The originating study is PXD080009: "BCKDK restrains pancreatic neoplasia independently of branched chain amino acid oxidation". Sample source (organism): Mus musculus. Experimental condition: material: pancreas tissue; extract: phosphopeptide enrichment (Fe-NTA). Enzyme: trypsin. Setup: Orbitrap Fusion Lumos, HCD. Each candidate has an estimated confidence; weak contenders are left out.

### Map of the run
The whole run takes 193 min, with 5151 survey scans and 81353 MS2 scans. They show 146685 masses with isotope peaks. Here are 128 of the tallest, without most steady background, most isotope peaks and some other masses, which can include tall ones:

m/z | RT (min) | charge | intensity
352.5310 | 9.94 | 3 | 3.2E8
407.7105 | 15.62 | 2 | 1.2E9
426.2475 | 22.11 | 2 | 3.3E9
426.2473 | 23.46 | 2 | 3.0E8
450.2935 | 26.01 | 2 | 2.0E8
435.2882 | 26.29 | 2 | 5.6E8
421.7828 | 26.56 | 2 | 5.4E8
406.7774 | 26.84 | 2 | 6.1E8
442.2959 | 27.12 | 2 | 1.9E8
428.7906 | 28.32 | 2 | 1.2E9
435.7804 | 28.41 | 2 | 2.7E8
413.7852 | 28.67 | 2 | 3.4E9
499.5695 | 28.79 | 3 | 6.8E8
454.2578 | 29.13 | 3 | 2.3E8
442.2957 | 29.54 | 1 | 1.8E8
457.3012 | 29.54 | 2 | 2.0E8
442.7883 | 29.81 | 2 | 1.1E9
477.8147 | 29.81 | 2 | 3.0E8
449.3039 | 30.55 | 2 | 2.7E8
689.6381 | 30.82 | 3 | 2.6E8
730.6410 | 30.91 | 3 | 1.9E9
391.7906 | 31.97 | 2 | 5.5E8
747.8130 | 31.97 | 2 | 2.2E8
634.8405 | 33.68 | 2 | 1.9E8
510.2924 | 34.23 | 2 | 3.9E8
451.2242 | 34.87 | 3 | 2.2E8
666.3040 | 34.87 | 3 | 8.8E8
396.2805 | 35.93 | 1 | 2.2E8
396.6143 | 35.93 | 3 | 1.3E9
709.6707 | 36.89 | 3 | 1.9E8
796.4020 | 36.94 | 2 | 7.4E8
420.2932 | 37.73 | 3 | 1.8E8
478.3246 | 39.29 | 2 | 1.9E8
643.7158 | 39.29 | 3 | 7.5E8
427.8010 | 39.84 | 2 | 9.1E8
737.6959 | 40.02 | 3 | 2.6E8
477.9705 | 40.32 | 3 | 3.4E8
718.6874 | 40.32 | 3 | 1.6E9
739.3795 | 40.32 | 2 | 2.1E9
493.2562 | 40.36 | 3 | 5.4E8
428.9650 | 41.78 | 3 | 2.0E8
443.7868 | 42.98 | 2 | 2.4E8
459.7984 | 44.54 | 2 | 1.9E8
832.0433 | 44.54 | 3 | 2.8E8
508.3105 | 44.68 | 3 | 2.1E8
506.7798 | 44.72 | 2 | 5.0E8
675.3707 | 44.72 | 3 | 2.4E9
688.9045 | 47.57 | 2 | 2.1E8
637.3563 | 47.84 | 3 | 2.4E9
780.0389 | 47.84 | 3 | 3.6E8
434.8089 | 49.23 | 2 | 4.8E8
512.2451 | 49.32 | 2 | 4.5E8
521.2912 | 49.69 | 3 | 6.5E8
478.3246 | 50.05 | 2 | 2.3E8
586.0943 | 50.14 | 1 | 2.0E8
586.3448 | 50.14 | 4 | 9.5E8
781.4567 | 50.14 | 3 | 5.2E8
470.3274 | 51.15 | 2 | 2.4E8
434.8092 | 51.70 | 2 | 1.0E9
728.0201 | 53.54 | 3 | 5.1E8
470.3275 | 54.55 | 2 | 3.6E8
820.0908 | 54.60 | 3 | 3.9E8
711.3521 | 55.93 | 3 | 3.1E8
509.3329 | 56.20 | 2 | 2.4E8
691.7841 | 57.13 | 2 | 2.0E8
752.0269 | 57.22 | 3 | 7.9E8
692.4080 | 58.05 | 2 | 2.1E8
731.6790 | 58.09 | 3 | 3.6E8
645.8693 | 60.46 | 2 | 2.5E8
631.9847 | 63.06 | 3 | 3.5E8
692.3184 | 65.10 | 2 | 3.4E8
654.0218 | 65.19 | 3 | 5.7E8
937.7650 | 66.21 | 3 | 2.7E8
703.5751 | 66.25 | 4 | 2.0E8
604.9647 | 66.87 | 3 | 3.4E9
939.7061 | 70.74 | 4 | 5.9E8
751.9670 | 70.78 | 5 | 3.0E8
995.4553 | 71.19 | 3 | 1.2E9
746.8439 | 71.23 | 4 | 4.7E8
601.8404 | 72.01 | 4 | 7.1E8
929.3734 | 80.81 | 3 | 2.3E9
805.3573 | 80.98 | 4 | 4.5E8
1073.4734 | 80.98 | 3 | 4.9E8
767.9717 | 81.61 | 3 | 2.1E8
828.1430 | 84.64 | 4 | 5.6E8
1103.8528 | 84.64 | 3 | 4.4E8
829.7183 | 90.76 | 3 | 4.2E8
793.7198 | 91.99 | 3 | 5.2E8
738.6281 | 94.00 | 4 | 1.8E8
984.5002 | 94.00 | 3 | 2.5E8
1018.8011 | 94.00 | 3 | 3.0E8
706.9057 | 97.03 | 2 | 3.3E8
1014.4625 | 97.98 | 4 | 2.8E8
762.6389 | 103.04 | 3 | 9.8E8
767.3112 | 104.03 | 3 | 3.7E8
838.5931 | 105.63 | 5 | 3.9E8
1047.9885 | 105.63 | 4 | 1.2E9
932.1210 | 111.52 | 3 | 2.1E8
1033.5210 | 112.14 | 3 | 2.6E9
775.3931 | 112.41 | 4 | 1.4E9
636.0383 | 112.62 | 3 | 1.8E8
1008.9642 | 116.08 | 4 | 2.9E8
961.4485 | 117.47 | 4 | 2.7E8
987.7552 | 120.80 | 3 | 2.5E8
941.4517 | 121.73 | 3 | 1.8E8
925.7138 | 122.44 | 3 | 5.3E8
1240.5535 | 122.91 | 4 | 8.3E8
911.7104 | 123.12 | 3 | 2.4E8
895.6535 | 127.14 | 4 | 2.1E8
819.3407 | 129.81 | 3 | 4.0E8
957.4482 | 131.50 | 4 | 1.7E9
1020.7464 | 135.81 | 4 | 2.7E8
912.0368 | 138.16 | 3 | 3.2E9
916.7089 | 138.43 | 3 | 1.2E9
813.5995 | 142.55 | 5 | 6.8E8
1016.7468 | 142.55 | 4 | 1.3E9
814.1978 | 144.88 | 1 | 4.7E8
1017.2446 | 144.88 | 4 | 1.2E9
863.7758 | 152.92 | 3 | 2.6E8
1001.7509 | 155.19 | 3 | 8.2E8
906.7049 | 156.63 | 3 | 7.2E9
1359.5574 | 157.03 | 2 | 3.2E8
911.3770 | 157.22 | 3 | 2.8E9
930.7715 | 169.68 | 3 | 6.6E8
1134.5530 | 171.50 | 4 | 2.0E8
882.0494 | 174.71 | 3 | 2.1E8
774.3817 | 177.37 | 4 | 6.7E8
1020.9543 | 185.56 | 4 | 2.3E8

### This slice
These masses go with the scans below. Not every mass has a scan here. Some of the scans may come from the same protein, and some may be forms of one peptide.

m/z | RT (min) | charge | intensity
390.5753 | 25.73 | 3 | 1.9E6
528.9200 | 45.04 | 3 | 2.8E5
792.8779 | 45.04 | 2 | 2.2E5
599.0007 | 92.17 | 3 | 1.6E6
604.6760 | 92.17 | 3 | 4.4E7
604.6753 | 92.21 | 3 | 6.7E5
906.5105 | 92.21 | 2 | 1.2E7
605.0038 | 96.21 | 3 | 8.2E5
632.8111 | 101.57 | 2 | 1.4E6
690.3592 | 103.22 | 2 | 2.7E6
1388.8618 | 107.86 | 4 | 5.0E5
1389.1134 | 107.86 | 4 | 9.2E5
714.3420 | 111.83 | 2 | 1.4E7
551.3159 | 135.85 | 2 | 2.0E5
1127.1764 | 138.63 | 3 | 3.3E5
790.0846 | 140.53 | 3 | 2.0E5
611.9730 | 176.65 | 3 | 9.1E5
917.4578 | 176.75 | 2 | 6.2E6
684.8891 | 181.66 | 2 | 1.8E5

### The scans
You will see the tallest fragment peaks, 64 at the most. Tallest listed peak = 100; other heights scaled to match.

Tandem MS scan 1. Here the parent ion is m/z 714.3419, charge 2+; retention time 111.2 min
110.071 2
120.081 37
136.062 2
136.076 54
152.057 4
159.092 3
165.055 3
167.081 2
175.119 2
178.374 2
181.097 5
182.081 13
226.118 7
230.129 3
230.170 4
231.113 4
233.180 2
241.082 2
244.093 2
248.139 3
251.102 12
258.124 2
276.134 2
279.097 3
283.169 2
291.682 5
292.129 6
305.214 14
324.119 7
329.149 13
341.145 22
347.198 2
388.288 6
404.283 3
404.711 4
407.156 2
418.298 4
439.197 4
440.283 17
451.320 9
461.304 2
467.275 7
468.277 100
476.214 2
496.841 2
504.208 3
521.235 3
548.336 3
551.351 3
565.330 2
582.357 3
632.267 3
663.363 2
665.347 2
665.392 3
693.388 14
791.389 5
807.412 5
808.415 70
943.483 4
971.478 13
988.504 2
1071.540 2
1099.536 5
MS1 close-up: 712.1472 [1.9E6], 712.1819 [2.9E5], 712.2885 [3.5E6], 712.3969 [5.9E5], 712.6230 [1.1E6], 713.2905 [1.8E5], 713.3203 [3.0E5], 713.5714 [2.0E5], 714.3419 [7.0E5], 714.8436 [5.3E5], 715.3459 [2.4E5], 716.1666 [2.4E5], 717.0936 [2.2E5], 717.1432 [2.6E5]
Ion assignments: y1 182.081, y2 329.149, b1 468.277, b2 565.330, b3 693.388, b4 808.415, b5 971.478, b6 1099.536, y3-H2O 439.197, b4-NH3 791.389, a1 440.283, a3 665.392, a5 943.483, a6 1071.540, PQ internal 226.118, QD internal 244.093, QF-CO internal 248.139, DY-CO internal 251.102, QF internal 276.134, DY internal 279.097, YQ internal 292.129, PQD internal 341.145, QDY internal 407.156, PQDY internal 504.208, PQDYQ internal 632.267, immonium F 120.081, immonium Y 136.076, tag ion 305.214
Best match: (tmtpro)-YPQDYQFY, high, 99%

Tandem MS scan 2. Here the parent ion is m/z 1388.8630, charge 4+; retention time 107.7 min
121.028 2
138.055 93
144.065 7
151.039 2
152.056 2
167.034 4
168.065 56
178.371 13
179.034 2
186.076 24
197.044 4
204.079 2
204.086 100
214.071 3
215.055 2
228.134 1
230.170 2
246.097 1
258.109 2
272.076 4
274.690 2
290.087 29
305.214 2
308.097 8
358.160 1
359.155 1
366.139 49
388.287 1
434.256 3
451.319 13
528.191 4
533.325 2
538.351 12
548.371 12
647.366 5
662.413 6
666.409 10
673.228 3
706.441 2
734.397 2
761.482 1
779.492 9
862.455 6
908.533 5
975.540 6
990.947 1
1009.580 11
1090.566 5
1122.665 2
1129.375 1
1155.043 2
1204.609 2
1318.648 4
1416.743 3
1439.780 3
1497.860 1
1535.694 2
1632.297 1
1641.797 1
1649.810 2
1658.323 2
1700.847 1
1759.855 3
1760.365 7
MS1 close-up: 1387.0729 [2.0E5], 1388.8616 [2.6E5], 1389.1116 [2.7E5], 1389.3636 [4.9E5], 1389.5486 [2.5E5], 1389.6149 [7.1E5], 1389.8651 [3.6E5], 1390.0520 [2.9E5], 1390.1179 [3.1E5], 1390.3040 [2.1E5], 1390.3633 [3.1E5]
Ion assignments: y1 451.319, y2 538.351, y3 666.409, y4 779.492, y5 908.533, y6 1009.580, y7 1122.665, b1 434.256, b2 533.325, b3 647.366, b4 734.397, b5 862.455, b6 975.540, b7 1090.566, b8 1204.609, b9 1318.648, b11 1535.694, y4-H2O 761.482, ox HexNAc fragment 138.055, ox HexNAc fragment 144.065, ox HexNAc-2H2O 168.065, ox HexNAc-H2O 186.076, ox HexNAc 204.086, ox NeuGc-H2O 290.087, ox NeuGc 308.097, ox HexHexNAc 366.139, ox Hex2HexNAc 528.191, Y0(2+) 1658.323, Y1(2+) 1759.855, NI internal 228.134, QE internal 258.109, TQE internal 359.155, tag ion 305.214, Y1(2+)+i 1760.365
Best match: (tmtpro)-EVNSQLDNNGC(cam)STQEVNITELQSK(tmtpro), carrying an N-glycan of composition HexNAc4Hex5NeuGc2 (+2236.762 Da) at an undetermined site, fairly high, 90%

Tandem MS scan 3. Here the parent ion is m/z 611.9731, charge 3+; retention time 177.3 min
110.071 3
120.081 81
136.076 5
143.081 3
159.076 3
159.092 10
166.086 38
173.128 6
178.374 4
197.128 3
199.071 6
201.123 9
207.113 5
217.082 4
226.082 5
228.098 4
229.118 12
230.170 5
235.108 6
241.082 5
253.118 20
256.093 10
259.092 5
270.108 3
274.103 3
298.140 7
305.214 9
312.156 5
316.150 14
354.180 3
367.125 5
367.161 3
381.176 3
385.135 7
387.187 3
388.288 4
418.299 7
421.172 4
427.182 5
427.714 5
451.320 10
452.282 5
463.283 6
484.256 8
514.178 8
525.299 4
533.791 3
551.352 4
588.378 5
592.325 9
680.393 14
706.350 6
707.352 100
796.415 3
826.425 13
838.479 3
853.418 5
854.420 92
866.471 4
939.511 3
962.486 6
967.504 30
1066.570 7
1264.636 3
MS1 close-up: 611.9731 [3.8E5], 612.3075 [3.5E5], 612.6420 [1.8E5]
Ion assignments: y1 166.086, y2 253.118, b2 463.283, b3 592.325, b4 707.352, b5 854.420, b6 967.504, b7 1066.570, y2-H2O 235.108, y4-H2O 421.172, y9-H2O 962.486, b9-H2O 1264.636, a5 826.425, a6 939.511, AS internal 159.076, SL-CO internal 173.128, ES-H2O internal 199.071, SL internal 201.123, ES internal 217.082, VE internal 229.118, DAS-H2O internal 256.093, DAS internal 274.103, VES-H2O internal 298.140, VES internal 316.150, SLDA internal 387.187, immonium F 120.081, tag ion 305.214
Best match: (tmtpro)-GTEDFIVESLDASF, high, 99%

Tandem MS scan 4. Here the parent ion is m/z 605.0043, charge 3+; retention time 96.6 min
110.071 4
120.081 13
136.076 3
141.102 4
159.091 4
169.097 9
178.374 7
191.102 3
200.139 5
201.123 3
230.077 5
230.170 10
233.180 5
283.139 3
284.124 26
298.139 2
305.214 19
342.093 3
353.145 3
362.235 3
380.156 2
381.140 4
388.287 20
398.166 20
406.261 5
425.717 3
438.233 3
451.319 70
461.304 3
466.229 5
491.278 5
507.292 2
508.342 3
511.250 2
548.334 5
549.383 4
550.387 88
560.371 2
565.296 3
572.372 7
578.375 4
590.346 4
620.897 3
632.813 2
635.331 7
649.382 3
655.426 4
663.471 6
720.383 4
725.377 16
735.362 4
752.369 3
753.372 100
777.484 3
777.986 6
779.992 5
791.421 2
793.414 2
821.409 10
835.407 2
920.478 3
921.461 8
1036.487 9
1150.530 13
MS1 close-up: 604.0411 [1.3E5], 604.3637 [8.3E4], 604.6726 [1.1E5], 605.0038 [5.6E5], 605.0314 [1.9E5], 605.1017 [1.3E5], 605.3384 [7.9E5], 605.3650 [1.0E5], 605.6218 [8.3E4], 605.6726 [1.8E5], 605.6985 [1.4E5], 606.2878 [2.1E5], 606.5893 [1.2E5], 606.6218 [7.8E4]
Ion assignments: y1 451.319, y2 550.387, y3 663.471, b1 362.235, b2 491.278, b4 753.372, b6 921.461, b7 1036.487, b8 1150.530, b4-H2O 735.362, a4 725.377, PA-CO internal 141.102, PA internal 169.097, N(deam)N internal 230.077, PAN(deam) internal 284.124, PAN(deam)N internal 398.166, PAN(deam)NI internal 511.250, immonium F 120.081, tag ion 305.214
Best match: (tmtpro)-GEDFPAN(deam)NIVK(tmtpro), fairly high, 90%; else (tmtpro)-GEDFPANN(deam)IVK(tmtpro), very low, 5%

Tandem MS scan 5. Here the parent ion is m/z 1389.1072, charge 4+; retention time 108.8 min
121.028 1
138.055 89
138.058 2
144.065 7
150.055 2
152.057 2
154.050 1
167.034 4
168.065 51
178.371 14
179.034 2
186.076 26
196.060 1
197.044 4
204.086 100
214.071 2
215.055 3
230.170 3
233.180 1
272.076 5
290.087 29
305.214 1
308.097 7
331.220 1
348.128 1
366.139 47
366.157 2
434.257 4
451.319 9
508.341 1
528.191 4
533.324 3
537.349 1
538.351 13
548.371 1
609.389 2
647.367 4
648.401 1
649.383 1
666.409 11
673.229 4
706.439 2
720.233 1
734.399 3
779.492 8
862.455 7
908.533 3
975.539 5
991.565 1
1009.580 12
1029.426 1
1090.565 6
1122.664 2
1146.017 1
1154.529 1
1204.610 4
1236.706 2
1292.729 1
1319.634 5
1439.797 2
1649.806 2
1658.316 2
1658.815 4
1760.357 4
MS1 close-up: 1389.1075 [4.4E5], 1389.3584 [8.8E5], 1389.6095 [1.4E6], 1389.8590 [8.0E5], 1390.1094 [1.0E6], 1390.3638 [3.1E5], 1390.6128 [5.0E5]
Ion assignments: -
Best match: unknown

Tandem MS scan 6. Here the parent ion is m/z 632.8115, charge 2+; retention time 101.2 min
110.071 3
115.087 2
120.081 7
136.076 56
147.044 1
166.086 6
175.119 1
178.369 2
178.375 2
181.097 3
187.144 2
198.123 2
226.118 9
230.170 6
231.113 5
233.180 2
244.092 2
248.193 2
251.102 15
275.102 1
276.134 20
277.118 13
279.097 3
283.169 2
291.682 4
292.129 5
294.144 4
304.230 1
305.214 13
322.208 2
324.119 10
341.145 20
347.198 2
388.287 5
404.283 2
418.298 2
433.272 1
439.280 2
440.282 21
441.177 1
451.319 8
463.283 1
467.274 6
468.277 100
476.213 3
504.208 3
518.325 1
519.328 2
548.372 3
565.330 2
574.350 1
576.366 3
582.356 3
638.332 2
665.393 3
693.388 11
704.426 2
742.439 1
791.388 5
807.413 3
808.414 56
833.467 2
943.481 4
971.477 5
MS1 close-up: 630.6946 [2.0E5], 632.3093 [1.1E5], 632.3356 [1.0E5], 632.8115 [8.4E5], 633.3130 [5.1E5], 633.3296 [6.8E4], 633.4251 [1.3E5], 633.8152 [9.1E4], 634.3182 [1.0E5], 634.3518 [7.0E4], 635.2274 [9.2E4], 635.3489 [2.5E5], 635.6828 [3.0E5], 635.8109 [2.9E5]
Against scan 1, the neutral mass is about 163.06 Da lighter. Shared peaks include scan 1's b1, b2, b3, b4 and b5. Shifted by that mass: scan 1's y2 to 166.086 (y1 here).
Ion assignments: y1 166.086, y2 294.144, b1 468.277, b2 565.330, b3 693.388, b4 808.414, b5 971.477, y2-H2O 276.134, y2-NH3 277.118, b4-NH3 791.388, a1 440.282, a3 665.393, a5 943.481, PQ-CO internal 198.123, PQ internal 226.118, QD internal 244.092, DY-CO internal 251.102, DY internal 279.097, YQ internal 292.129, PQD internal 341.145, PQDY internal 504.208, immonium F 120.081, immonium Y 136.076, tag ion 305.214
Best match: (tmtpro)-YPQDYQF, high, 99%

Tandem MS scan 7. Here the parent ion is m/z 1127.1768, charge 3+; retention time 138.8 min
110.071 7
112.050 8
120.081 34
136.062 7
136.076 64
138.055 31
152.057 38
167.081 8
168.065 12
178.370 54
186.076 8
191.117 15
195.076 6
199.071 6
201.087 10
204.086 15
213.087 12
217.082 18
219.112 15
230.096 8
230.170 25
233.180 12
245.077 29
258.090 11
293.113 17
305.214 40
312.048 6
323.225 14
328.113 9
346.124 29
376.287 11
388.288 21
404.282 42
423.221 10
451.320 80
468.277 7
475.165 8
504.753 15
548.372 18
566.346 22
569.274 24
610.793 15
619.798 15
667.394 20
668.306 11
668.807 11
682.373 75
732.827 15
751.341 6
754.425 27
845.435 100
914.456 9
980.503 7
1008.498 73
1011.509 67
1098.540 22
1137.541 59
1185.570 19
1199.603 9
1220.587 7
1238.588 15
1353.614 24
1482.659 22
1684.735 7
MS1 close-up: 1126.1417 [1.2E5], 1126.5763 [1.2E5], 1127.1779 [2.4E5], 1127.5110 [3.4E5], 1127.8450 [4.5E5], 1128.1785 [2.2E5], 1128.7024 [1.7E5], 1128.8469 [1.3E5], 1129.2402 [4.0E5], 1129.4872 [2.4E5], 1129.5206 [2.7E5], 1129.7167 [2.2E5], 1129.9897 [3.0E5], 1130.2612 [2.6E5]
Ion assignments: y1 451.320, y2 566.346, y3 667.394, y4 754.425, y5 914.456, y6 1011.509, y7 1098.540, y8 1185.570, b1 404.282, b3 682.373, b4 845.435, b5 1008.498, b6 1137.541, b7 1238.588, b8 1353.614, b9 1482.659, b11 1684.735, b7-H2O 1220.587, a1 376.287, a5 980.503, AF-CO internal 191.117, TD-H2O internal 199.071, AE internal 201.087, TD internal 217.082, AF internal 219.112, PC(cam)-CO internal 230.096, DE internal 245.077, PC(cam) internal 258.090, YE internal 293.113, ETD-H2O internal 328.113, ETD internal 346.124, ETDE internal 475.165, immonium F 120.081, immonium Y 136.076, tag ion 305.214
Best match: (tmtpro)-VYDYYETDEMAFAEYSSPC(cam)STDK(tmtpro), high, 99%

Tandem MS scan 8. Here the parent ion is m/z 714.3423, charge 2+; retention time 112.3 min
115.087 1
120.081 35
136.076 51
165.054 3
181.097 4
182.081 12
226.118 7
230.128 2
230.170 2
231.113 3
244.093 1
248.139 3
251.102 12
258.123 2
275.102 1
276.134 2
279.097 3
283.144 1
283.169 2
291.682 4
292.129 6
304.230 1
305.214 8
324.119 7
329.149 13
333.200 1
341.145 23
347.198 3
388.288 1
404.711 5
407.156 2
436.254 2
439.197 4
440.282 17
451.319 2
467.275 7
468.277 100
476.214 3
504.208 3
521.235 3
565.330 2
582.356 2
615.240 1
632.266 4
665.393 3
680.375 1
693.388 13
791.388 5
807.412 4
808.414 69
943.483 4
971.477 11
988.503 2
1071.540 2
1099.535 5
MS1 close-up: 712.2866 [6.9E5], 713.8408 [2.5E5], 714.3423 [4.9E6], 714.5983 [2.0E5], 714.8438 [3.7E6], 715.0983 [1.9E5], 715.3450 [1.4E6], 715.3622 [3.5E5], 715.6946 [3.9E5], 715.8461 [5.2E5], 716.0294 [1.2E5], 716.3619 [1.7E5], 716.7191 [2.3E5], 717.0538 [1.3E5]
Same precursor as scan 1. Shared peaks include scan 1's b1, b2, b3, b4, b5, b6, y1 and y2.
Ion assignments: y1 182.081, y2 329.149, b1 468.277, b2 565.330, b3 693.388, b4 808.414, b5 971.477, b6 1099.535, y3-H2O 439.197, b4-NH3 791.388, a1 440.282, a3 665.393, a5 943.483, a6 1071.540, PQ internal 226.118, QD internal 244.093, QF-CO internal 248.139, DY-CO internal 251.102, QF internal 276.134, DY internal 279.097, YQ internal 292.129, PQD internal 341.145, QDY internal 407.156, PQDY internal 504.208, PQDYQ internal 632.266, immonium F 120.081, immonium Y 136.076, tag ion 305.214
Best match: (tmtpro)-YPQDYQFY, high, 99%

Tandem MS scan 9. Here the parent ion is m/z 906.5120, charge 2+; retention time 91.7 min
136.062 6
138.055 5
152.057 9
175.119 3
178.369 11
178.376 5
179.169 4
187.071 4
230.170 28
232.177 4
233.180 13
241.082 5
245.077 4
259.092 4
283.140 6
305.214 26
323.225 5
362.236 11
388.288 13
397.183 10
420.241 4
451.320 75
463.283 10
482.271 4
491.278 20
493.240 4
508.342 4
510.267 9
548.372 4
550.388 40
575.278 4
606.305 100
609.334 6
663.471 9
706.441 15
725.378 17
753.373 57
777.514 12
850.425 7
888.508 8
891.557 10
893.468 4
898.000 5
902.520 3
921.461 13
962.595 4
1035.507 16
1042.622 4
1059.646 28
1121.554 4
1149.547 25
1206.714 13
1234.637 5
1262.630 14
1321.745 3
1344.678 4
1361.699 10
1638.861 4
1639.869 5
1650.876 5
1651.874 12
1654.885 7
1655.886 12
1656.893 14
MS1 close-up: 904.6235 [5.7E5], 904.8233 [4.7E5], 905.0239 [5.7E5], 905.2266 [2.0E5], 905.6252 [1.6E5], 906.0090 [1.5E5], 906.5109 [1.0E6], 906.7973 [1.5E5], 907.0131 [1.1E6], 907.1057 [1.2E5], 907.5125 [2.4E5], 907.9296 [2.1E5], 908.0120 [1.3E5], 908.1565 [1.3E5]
Compared with scan 4, the neutral mass is about 0.98 Da lighter. The peaks in common include that scan's b1, b2, b4, b6, y1, y2 and y3. Moved by the same mass: scan 4's b7 to 1035.507, b8 to 1149.547.
Ion assignments: y1 451.320, y2 550.388, y3 663.471, y4 777.514, y5 891.557, y6 962.595, y7 1059.646, y8 1206.714, y9 1321.745, b1 362.236, b2 491.278, b3 606.305, b4 753.373, b5 850.425, b6 921.461, b7 1035.507, b8 1149.547, b9 1262.630, b10 1361.699, y7-NH3 1042.622, b10-NH3 1344.678, a2 463.283, a4 725.378, a6 893.468, a8 1121.554, a9 1234.637, parent-NH3(2+) 898.000, ED internal 245.077, PAN internal 283.140, PANN internal 397.183, PANNI internal 510.267, PANNIV internal 609.334, tag ion 305.214
Best match: (tmtpro)-GEDFPANNIVK(tmtpro), high, 99%

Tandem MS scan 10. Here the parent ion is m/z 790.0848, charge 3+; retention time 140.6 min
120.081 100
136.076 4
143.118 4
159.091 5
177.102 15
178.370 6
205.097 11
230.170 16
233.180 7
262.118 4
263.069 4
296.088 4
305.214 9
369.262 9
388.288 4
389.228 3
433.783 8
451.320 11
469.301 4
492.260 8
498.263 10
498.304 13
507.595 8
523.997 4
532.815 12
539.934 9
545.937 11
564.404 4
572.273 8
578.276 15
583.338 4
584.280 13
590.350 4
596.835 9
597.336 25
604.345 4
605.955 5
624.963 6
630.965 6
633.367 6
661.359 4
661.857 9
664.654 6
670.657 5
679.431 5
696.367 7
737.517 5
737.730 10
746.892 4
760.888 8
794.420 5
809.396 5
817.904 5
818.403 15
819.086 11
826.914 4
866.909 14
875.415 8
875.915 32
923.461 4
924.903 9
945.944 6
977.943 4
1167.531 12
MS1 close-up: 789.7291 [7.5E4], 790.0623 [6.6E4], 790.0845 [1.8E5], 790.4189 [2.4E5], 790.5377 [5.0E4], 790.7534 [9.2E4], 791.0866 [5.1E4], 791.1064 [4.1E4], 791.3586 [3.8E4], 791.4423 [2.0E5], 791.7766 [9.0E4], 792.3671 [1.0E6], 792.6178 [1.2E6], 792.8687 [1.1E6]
Ion assignments: y1 451.320, y2 564.404, y3 679.431, b5 794.420, b6 923.461, b8 1167.531, immonium F 120.081, immonium Y 136.076, tag ion 305.214
Best match: (tmtpro)-LSSSDEEDFLYVDIK(tmtpro), fairly high, 90%

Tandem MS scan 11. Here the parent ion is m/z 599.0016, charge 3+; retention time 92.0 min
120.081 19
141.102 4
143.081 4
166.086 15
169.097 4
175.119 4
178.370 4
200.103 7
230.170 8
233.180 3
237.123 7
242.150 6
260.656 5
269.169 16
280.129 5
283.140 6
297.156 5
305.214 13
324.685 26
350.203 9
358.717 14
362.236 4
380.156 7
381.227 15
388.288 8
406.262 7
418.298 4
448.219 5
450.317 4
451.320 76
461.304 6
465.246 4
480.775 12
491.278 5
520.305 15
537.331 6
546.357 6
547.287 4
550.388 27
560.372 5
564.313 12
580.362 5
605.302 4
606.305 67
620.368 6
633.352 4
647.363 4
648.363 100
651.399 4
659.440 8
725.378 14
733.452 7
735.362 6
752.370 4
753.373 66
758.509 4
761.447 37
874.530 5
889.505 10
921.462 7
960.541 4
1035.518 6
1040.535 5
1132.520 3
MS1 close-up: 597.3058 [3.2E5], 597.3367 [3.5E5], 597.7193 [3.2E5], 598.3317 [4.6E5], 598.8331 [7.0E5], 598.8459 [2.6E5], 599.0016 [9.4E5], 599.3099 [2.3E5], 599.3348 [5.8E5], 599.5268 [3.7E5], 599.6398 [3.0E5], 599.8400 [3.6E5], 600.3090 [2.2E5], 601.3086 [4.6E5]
Compared with scan 9, the neutral mass is about 17.03 Da lighter. The peaks in common include that scan's b1, b2, b3, b4, b6, y1 and y2. Shifted by that mass: that scan's b8 to 1132.520, y5 to 874.530.
Ion assignments: y1 451.320, y2 550.388, y5 874.530, b1 362.236, b2 491.278, b3 606.305, b4 753.373, b6 921.462, b8 1132.520, b4-H2O 735.362, a4 725.378, PAN internal 283.140, PANN(-nh3) internal 380.156, immonium F 120.081, tag ion 305.214
Best match: (tmtpro)-GEDFPANN(-nh3)IVK(tmtpro), low, 60%; else (tmtpro)-GEDFPAN(-nh3)NIVK(tmtpro), very low, 15%; else something unlisted, very low, 25%

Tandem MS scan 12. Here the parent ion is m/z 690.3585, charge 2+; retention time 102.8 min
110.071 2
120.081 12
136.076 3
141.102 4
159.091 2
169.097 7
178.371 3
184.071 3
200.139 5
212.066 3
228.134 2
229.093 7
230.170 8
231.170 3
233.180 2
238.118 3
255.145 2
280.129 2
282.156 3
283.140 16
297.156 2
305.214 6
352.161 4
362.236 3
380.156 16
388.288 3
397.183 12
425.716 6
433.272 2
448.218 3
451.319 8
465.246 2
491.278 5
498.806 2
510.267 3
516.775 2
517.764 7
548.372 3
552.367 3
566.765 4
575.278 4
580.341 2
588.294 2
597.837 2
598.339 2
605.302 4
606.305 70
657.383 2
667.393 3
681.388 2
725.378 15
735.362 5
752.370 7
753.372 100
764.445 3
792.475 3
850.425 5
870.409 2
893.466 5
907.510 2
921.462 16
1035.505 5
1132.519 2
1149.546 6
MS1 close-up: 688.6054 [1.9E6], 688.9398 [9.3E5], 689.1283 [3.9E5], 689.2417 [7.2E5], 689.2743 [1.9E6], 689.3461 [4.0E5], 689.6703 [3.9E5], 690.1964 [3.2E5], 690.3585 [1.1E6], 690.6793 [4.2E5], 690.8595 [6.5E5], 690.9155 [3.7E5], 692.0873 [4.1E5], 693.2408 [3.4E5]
Relative to scan 9, this peptide measures about 432.31 Da lighter. Shared peaks include that scan's b1, b2, b3, b4, b5, b6, b7 and b8. Moved by the same mass: scan 9's y3 to 231.170 (y2 here).
Ion assignments: y2 231.170, b1 362.236, b2 491.278, b3 606.305, b4 753.372, b5 850.425, b6 921.462, b7 1035.505, b8 1149.546, b3-H2O 588.294, b4-H2O 735.362, b8-NH3 1132.519, a4 725.378, a6 893.466, PA-CO internal 141.102, PA internal 169.097, NI-CO internal 200.139, NI internal 228.134, NN internal 229.093, PAN internal 283.140, PANN internal 397.183, PANNI internal 510.267, immonium F 120.081, tag ion 305.214
Best match: (tmtpro)-GEDFPANNIV, high, 99%

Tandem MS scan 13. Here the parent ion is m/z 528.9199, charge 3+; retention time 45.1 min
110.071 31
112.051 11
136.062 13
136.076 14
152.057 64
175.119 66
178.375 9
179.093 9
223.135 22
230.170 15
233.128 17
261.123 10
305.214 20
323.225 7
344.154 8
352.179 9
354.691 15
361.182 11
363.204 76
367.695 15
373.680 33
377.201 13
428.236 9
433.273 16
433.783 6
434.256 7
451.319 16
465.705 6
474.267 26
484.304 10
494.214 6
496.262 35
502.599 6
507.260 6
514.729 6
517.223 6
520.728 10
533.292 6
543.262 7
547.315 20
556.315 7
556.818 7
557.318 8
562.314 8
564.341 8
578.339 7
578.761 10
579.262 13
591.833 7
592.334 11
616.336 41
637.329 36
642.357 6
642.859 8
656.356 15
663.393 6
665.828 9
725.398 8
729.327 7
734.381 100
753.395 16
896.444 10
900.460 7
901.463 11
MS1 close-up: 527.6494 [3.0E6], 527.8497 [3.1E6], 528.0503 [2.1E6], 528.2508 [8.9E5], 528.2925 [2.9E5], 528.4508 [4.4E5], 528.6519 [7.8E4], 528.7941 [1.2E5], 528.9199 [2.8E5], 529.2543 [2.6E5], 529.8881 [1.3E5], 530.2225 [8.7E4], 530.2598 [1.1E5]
Ion assignments: y1 175.119, y3 361.182, y4 474.267, y5 637.329, y6 734.381, y6(2+) 367.695, b1 433.273, b2 547.315, y3-NH3 344.154, b3-H3PO4 616.336, b4-H3PO4 753.395, b4-H3PO4(2+) 377.201, b6-H3PO4(2+) 507.260, parent-H3PO4(3+) 496.262, PY-CO internal 233.128, PY internal 261.123, immonium H 110.071, immonium Y 136.076, tag ion 305.214
Best match: (tmtpro)-QNS(ph)HPYLADR, high, 99%

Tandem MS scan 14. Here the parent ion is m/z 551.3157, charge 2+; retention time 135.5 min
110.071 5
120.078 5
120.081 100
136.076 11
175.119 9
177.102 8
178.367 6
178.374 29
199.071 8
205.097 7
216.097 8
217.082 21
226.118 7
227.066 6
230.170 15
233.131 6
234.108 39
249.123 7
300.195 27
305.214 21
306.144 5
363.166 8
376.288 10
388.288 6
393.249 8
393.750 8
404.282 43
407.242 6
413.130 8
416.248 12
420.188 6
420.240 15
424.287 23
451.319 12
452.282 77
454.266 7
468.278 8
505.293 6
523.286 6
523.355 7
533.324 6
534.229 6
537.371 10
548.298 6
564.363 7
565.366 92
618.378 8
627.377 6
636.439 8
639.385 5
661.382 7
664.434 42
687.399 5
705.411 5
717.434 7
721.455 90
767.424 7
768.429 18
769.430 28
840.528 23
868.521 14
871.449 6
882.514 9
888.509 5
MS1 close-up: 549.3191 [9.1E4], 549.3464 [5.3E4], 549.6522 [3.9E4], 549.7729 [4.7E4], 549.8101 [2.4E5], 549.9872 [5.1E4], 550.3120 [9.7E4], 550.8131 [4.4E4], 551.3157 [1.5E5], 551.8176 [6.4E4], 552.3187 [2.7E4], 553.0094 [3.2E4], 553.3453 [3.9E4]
Ion assignments: y2 234.108, b1 452.282, b2 565.366, b3 664.434, b4 721.455, b5 868.521, y2-H2O 216.097, y2-NH3 217.082, y3-H2O 363.166, y4-H2O 420.188, a1 424.287, a2 537.371, a3 636.439, a5 840.528, GF-CO internal 177.102, GF internal 205.097, FT internal 249.123, GFT internal 306.144, immonium F 120.081, tag ion 305.214
Best match: (tmtpro)-FLVGFTN, fairly high, 90%

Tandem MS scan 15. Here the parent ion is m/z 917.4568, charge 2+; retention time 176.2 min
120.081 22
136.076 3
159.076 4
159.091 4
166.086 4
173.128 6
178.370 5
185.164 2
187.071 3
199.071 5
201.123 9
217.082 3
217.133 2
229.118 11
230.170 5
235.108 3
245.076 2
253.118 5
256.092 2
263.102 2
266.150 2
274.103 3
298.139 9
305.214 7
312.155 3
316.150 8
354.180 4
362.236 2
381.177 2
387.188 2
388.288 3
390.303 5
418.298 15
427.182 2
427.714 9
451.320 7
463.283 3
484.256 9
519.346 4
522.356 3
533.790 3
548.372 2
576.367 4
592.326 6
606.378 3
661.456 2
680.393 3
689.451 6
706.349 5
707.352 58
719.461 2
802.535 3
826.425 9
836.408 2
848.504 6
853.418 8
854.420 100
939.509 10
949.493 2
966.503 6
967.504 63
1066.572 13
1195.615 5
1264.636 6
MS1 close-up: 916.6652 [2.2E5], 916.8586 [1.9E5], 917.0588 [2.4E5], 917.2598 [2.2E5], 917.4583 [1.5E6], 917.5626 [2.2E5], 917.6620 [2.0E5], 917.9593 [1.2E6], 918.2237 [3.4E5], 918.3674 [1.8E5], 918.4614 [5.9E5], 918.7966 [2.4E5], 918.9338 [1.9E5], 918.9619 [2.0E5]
The same neutral mass as scan 3, in a different charge state. The peaks in common include scan 3's b2, b3, b4, b5, b6, b7, y1 and y2.
Ion assignments: y1 166.086, y2 253.118, b1 362.236, b2 463.283, b3 592.326, b4 707.352, b5 854.420, b6 967.504, b7 1066.572, b8 1195.615, y2-H2O 235.108, b5-H2O 836.408, b6-H2O 949.493, b9-H2O 1264.636, a5 826.425, a6 939.509, AS internal 159.076, SL-CO internal 173.128, DA internal 187.071, ES-H2O internal 199.071, SL internal 201.123, ES internal 217.082, VE internal 229.118, ED internal 245.076, DAS-H2O internal 256.092, DF internal 263.102, DAS internal 274.103, VES-H2O internal 298.139, VES internal 316.150, SLDA internal 387.188, immonium F 120.081, tag ion 305.214
Best match: (tmtpro)-GTEDFIVESLDASF, high, 99%

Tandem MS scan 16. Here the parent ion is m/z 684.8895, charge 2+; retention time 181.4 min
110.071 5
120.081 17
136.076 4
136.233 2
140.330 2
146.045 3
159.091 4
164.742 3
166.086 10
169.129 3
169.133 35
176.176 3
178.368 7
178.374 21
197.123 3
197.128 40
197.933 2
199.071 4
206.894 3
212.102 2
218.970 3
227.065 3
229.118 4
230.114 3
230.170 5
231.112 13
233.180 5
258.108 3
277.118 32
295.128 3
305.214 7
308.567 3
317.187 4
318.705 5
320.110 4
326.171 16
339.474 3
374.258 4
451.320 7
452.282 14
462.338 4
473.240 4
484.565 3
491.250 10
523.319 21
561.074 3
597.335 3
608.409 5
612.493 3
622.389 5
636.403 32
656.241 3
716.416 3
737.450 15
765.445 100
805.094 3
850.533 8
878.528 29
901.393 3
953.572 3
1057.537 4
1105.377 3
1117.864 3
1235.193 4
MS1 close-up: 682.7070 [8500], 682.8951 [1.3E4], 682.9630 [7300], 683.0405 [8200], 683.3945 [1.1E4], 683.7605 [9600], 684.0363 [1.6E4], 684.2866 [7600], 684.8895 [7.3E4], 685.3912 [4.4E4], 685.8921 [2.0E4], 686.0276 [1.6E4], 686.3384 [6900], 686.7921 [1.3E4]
Ion assignments: y1 166.086, y2 295.128, y4 491.250, b1 452.282, b2 523.319, b3 636.403, b4 765.445, b5 878.528, y2-H2O 277.118, y4-H2O 473.240, a3 608.409, a4 737.450, a5 850.533, PV-CO internal 169.133, PV internal 197.128, VE internal 229.118, PVE internal 326.171, immonium F 120.081, tag ion 305.214
Best match: (tmtpro)-FALEIPVEF, high, 99%

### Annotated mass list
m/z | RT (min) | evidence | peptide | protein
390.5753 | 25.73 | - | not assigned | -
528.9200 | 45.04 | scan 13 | (tmtpro)-QNS(ph)HPYLADR | Rbm7
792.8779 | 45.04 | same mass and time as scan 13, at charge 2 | (tmtpro)-QNS(ph)HPYLADR | Rbm7
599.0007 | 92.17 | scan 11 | (tmtpro)-GEDFPANN(-nh3)IVK(tmtpro) (uncertain) | Ssr1, if the peptide is right
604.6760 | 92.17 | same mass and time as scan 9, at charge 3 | (tmtpro)-GEDFPANNIVK(tmtpro) | Ssr1
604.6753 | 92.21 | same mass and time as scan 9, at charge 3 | (tmtpro)-GEDFPANNIVK(tmtpro) | Ssr1
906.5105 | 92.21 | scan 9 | (tmtpro)-GEDFPANNIVK(tmtpro) | Ssr1
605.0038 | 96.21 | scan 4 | (tmtpro)-GEDFPAN(deam)NIVK(tmtpro) (site uncertain) | Ssr1
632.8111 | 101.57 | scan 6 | (tmtpro)-YPQDYQF | Ssr1
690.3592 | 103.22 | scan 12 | (tmtpro)-GEDFPANNIV | Ssr1
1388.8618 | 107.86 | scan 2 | (tmtpro)-EVNSQLDNNGC(cam)STQEVNITELQSK(tmtpro), carrying an N-glycan of composition HexNAc4Hex5NeuGc2 (+2236.762 Da) at an undetermined site | Mug1
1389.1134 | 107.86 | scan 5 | not assigned | -
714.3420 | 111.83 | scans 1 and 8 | (tmtpro)-YPQDYQFY | Ssr1
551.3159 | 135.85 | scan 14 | (tmtpro)-FLVGFTN | Ssr1
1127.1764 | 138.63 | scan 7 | (tmtpro)-VYDYYETDEMAFAEYSSPC(cam)STDK(tmtpro) | Mug1
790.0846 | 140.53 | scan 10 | (tmtpro)-LSSSDEEDFLYVDIK(tmtpro) | Mug1
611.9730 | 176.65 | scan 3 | (tmtpro)-GTEDFIVESLDASF | Ssr1
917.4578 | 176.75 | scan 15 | (tmtpro)-GTEDFIVESLDASF | Ssr1
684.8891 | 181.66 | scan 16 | (tmtpro)-FALEIPVEF | Mug1

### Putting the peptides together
- Scans 1, 3, 4, 6, 8, 9, 12, 14 and 15: 6 peptides of Translocon-associated protein subunit alpha (Ssr1, Q9CY50). These scans cover residues 92-109, 111-124 and 126-133 of its 286 residues. Scan 11 may belong here too.
- Scans 2, 7, 10 and 16: 4 peptides of Murinoglobulin-1 (Mug1, P28665). These scans cover residues 94-108, 278-301, 516-524 and 1451-1473 of its 1476 residues.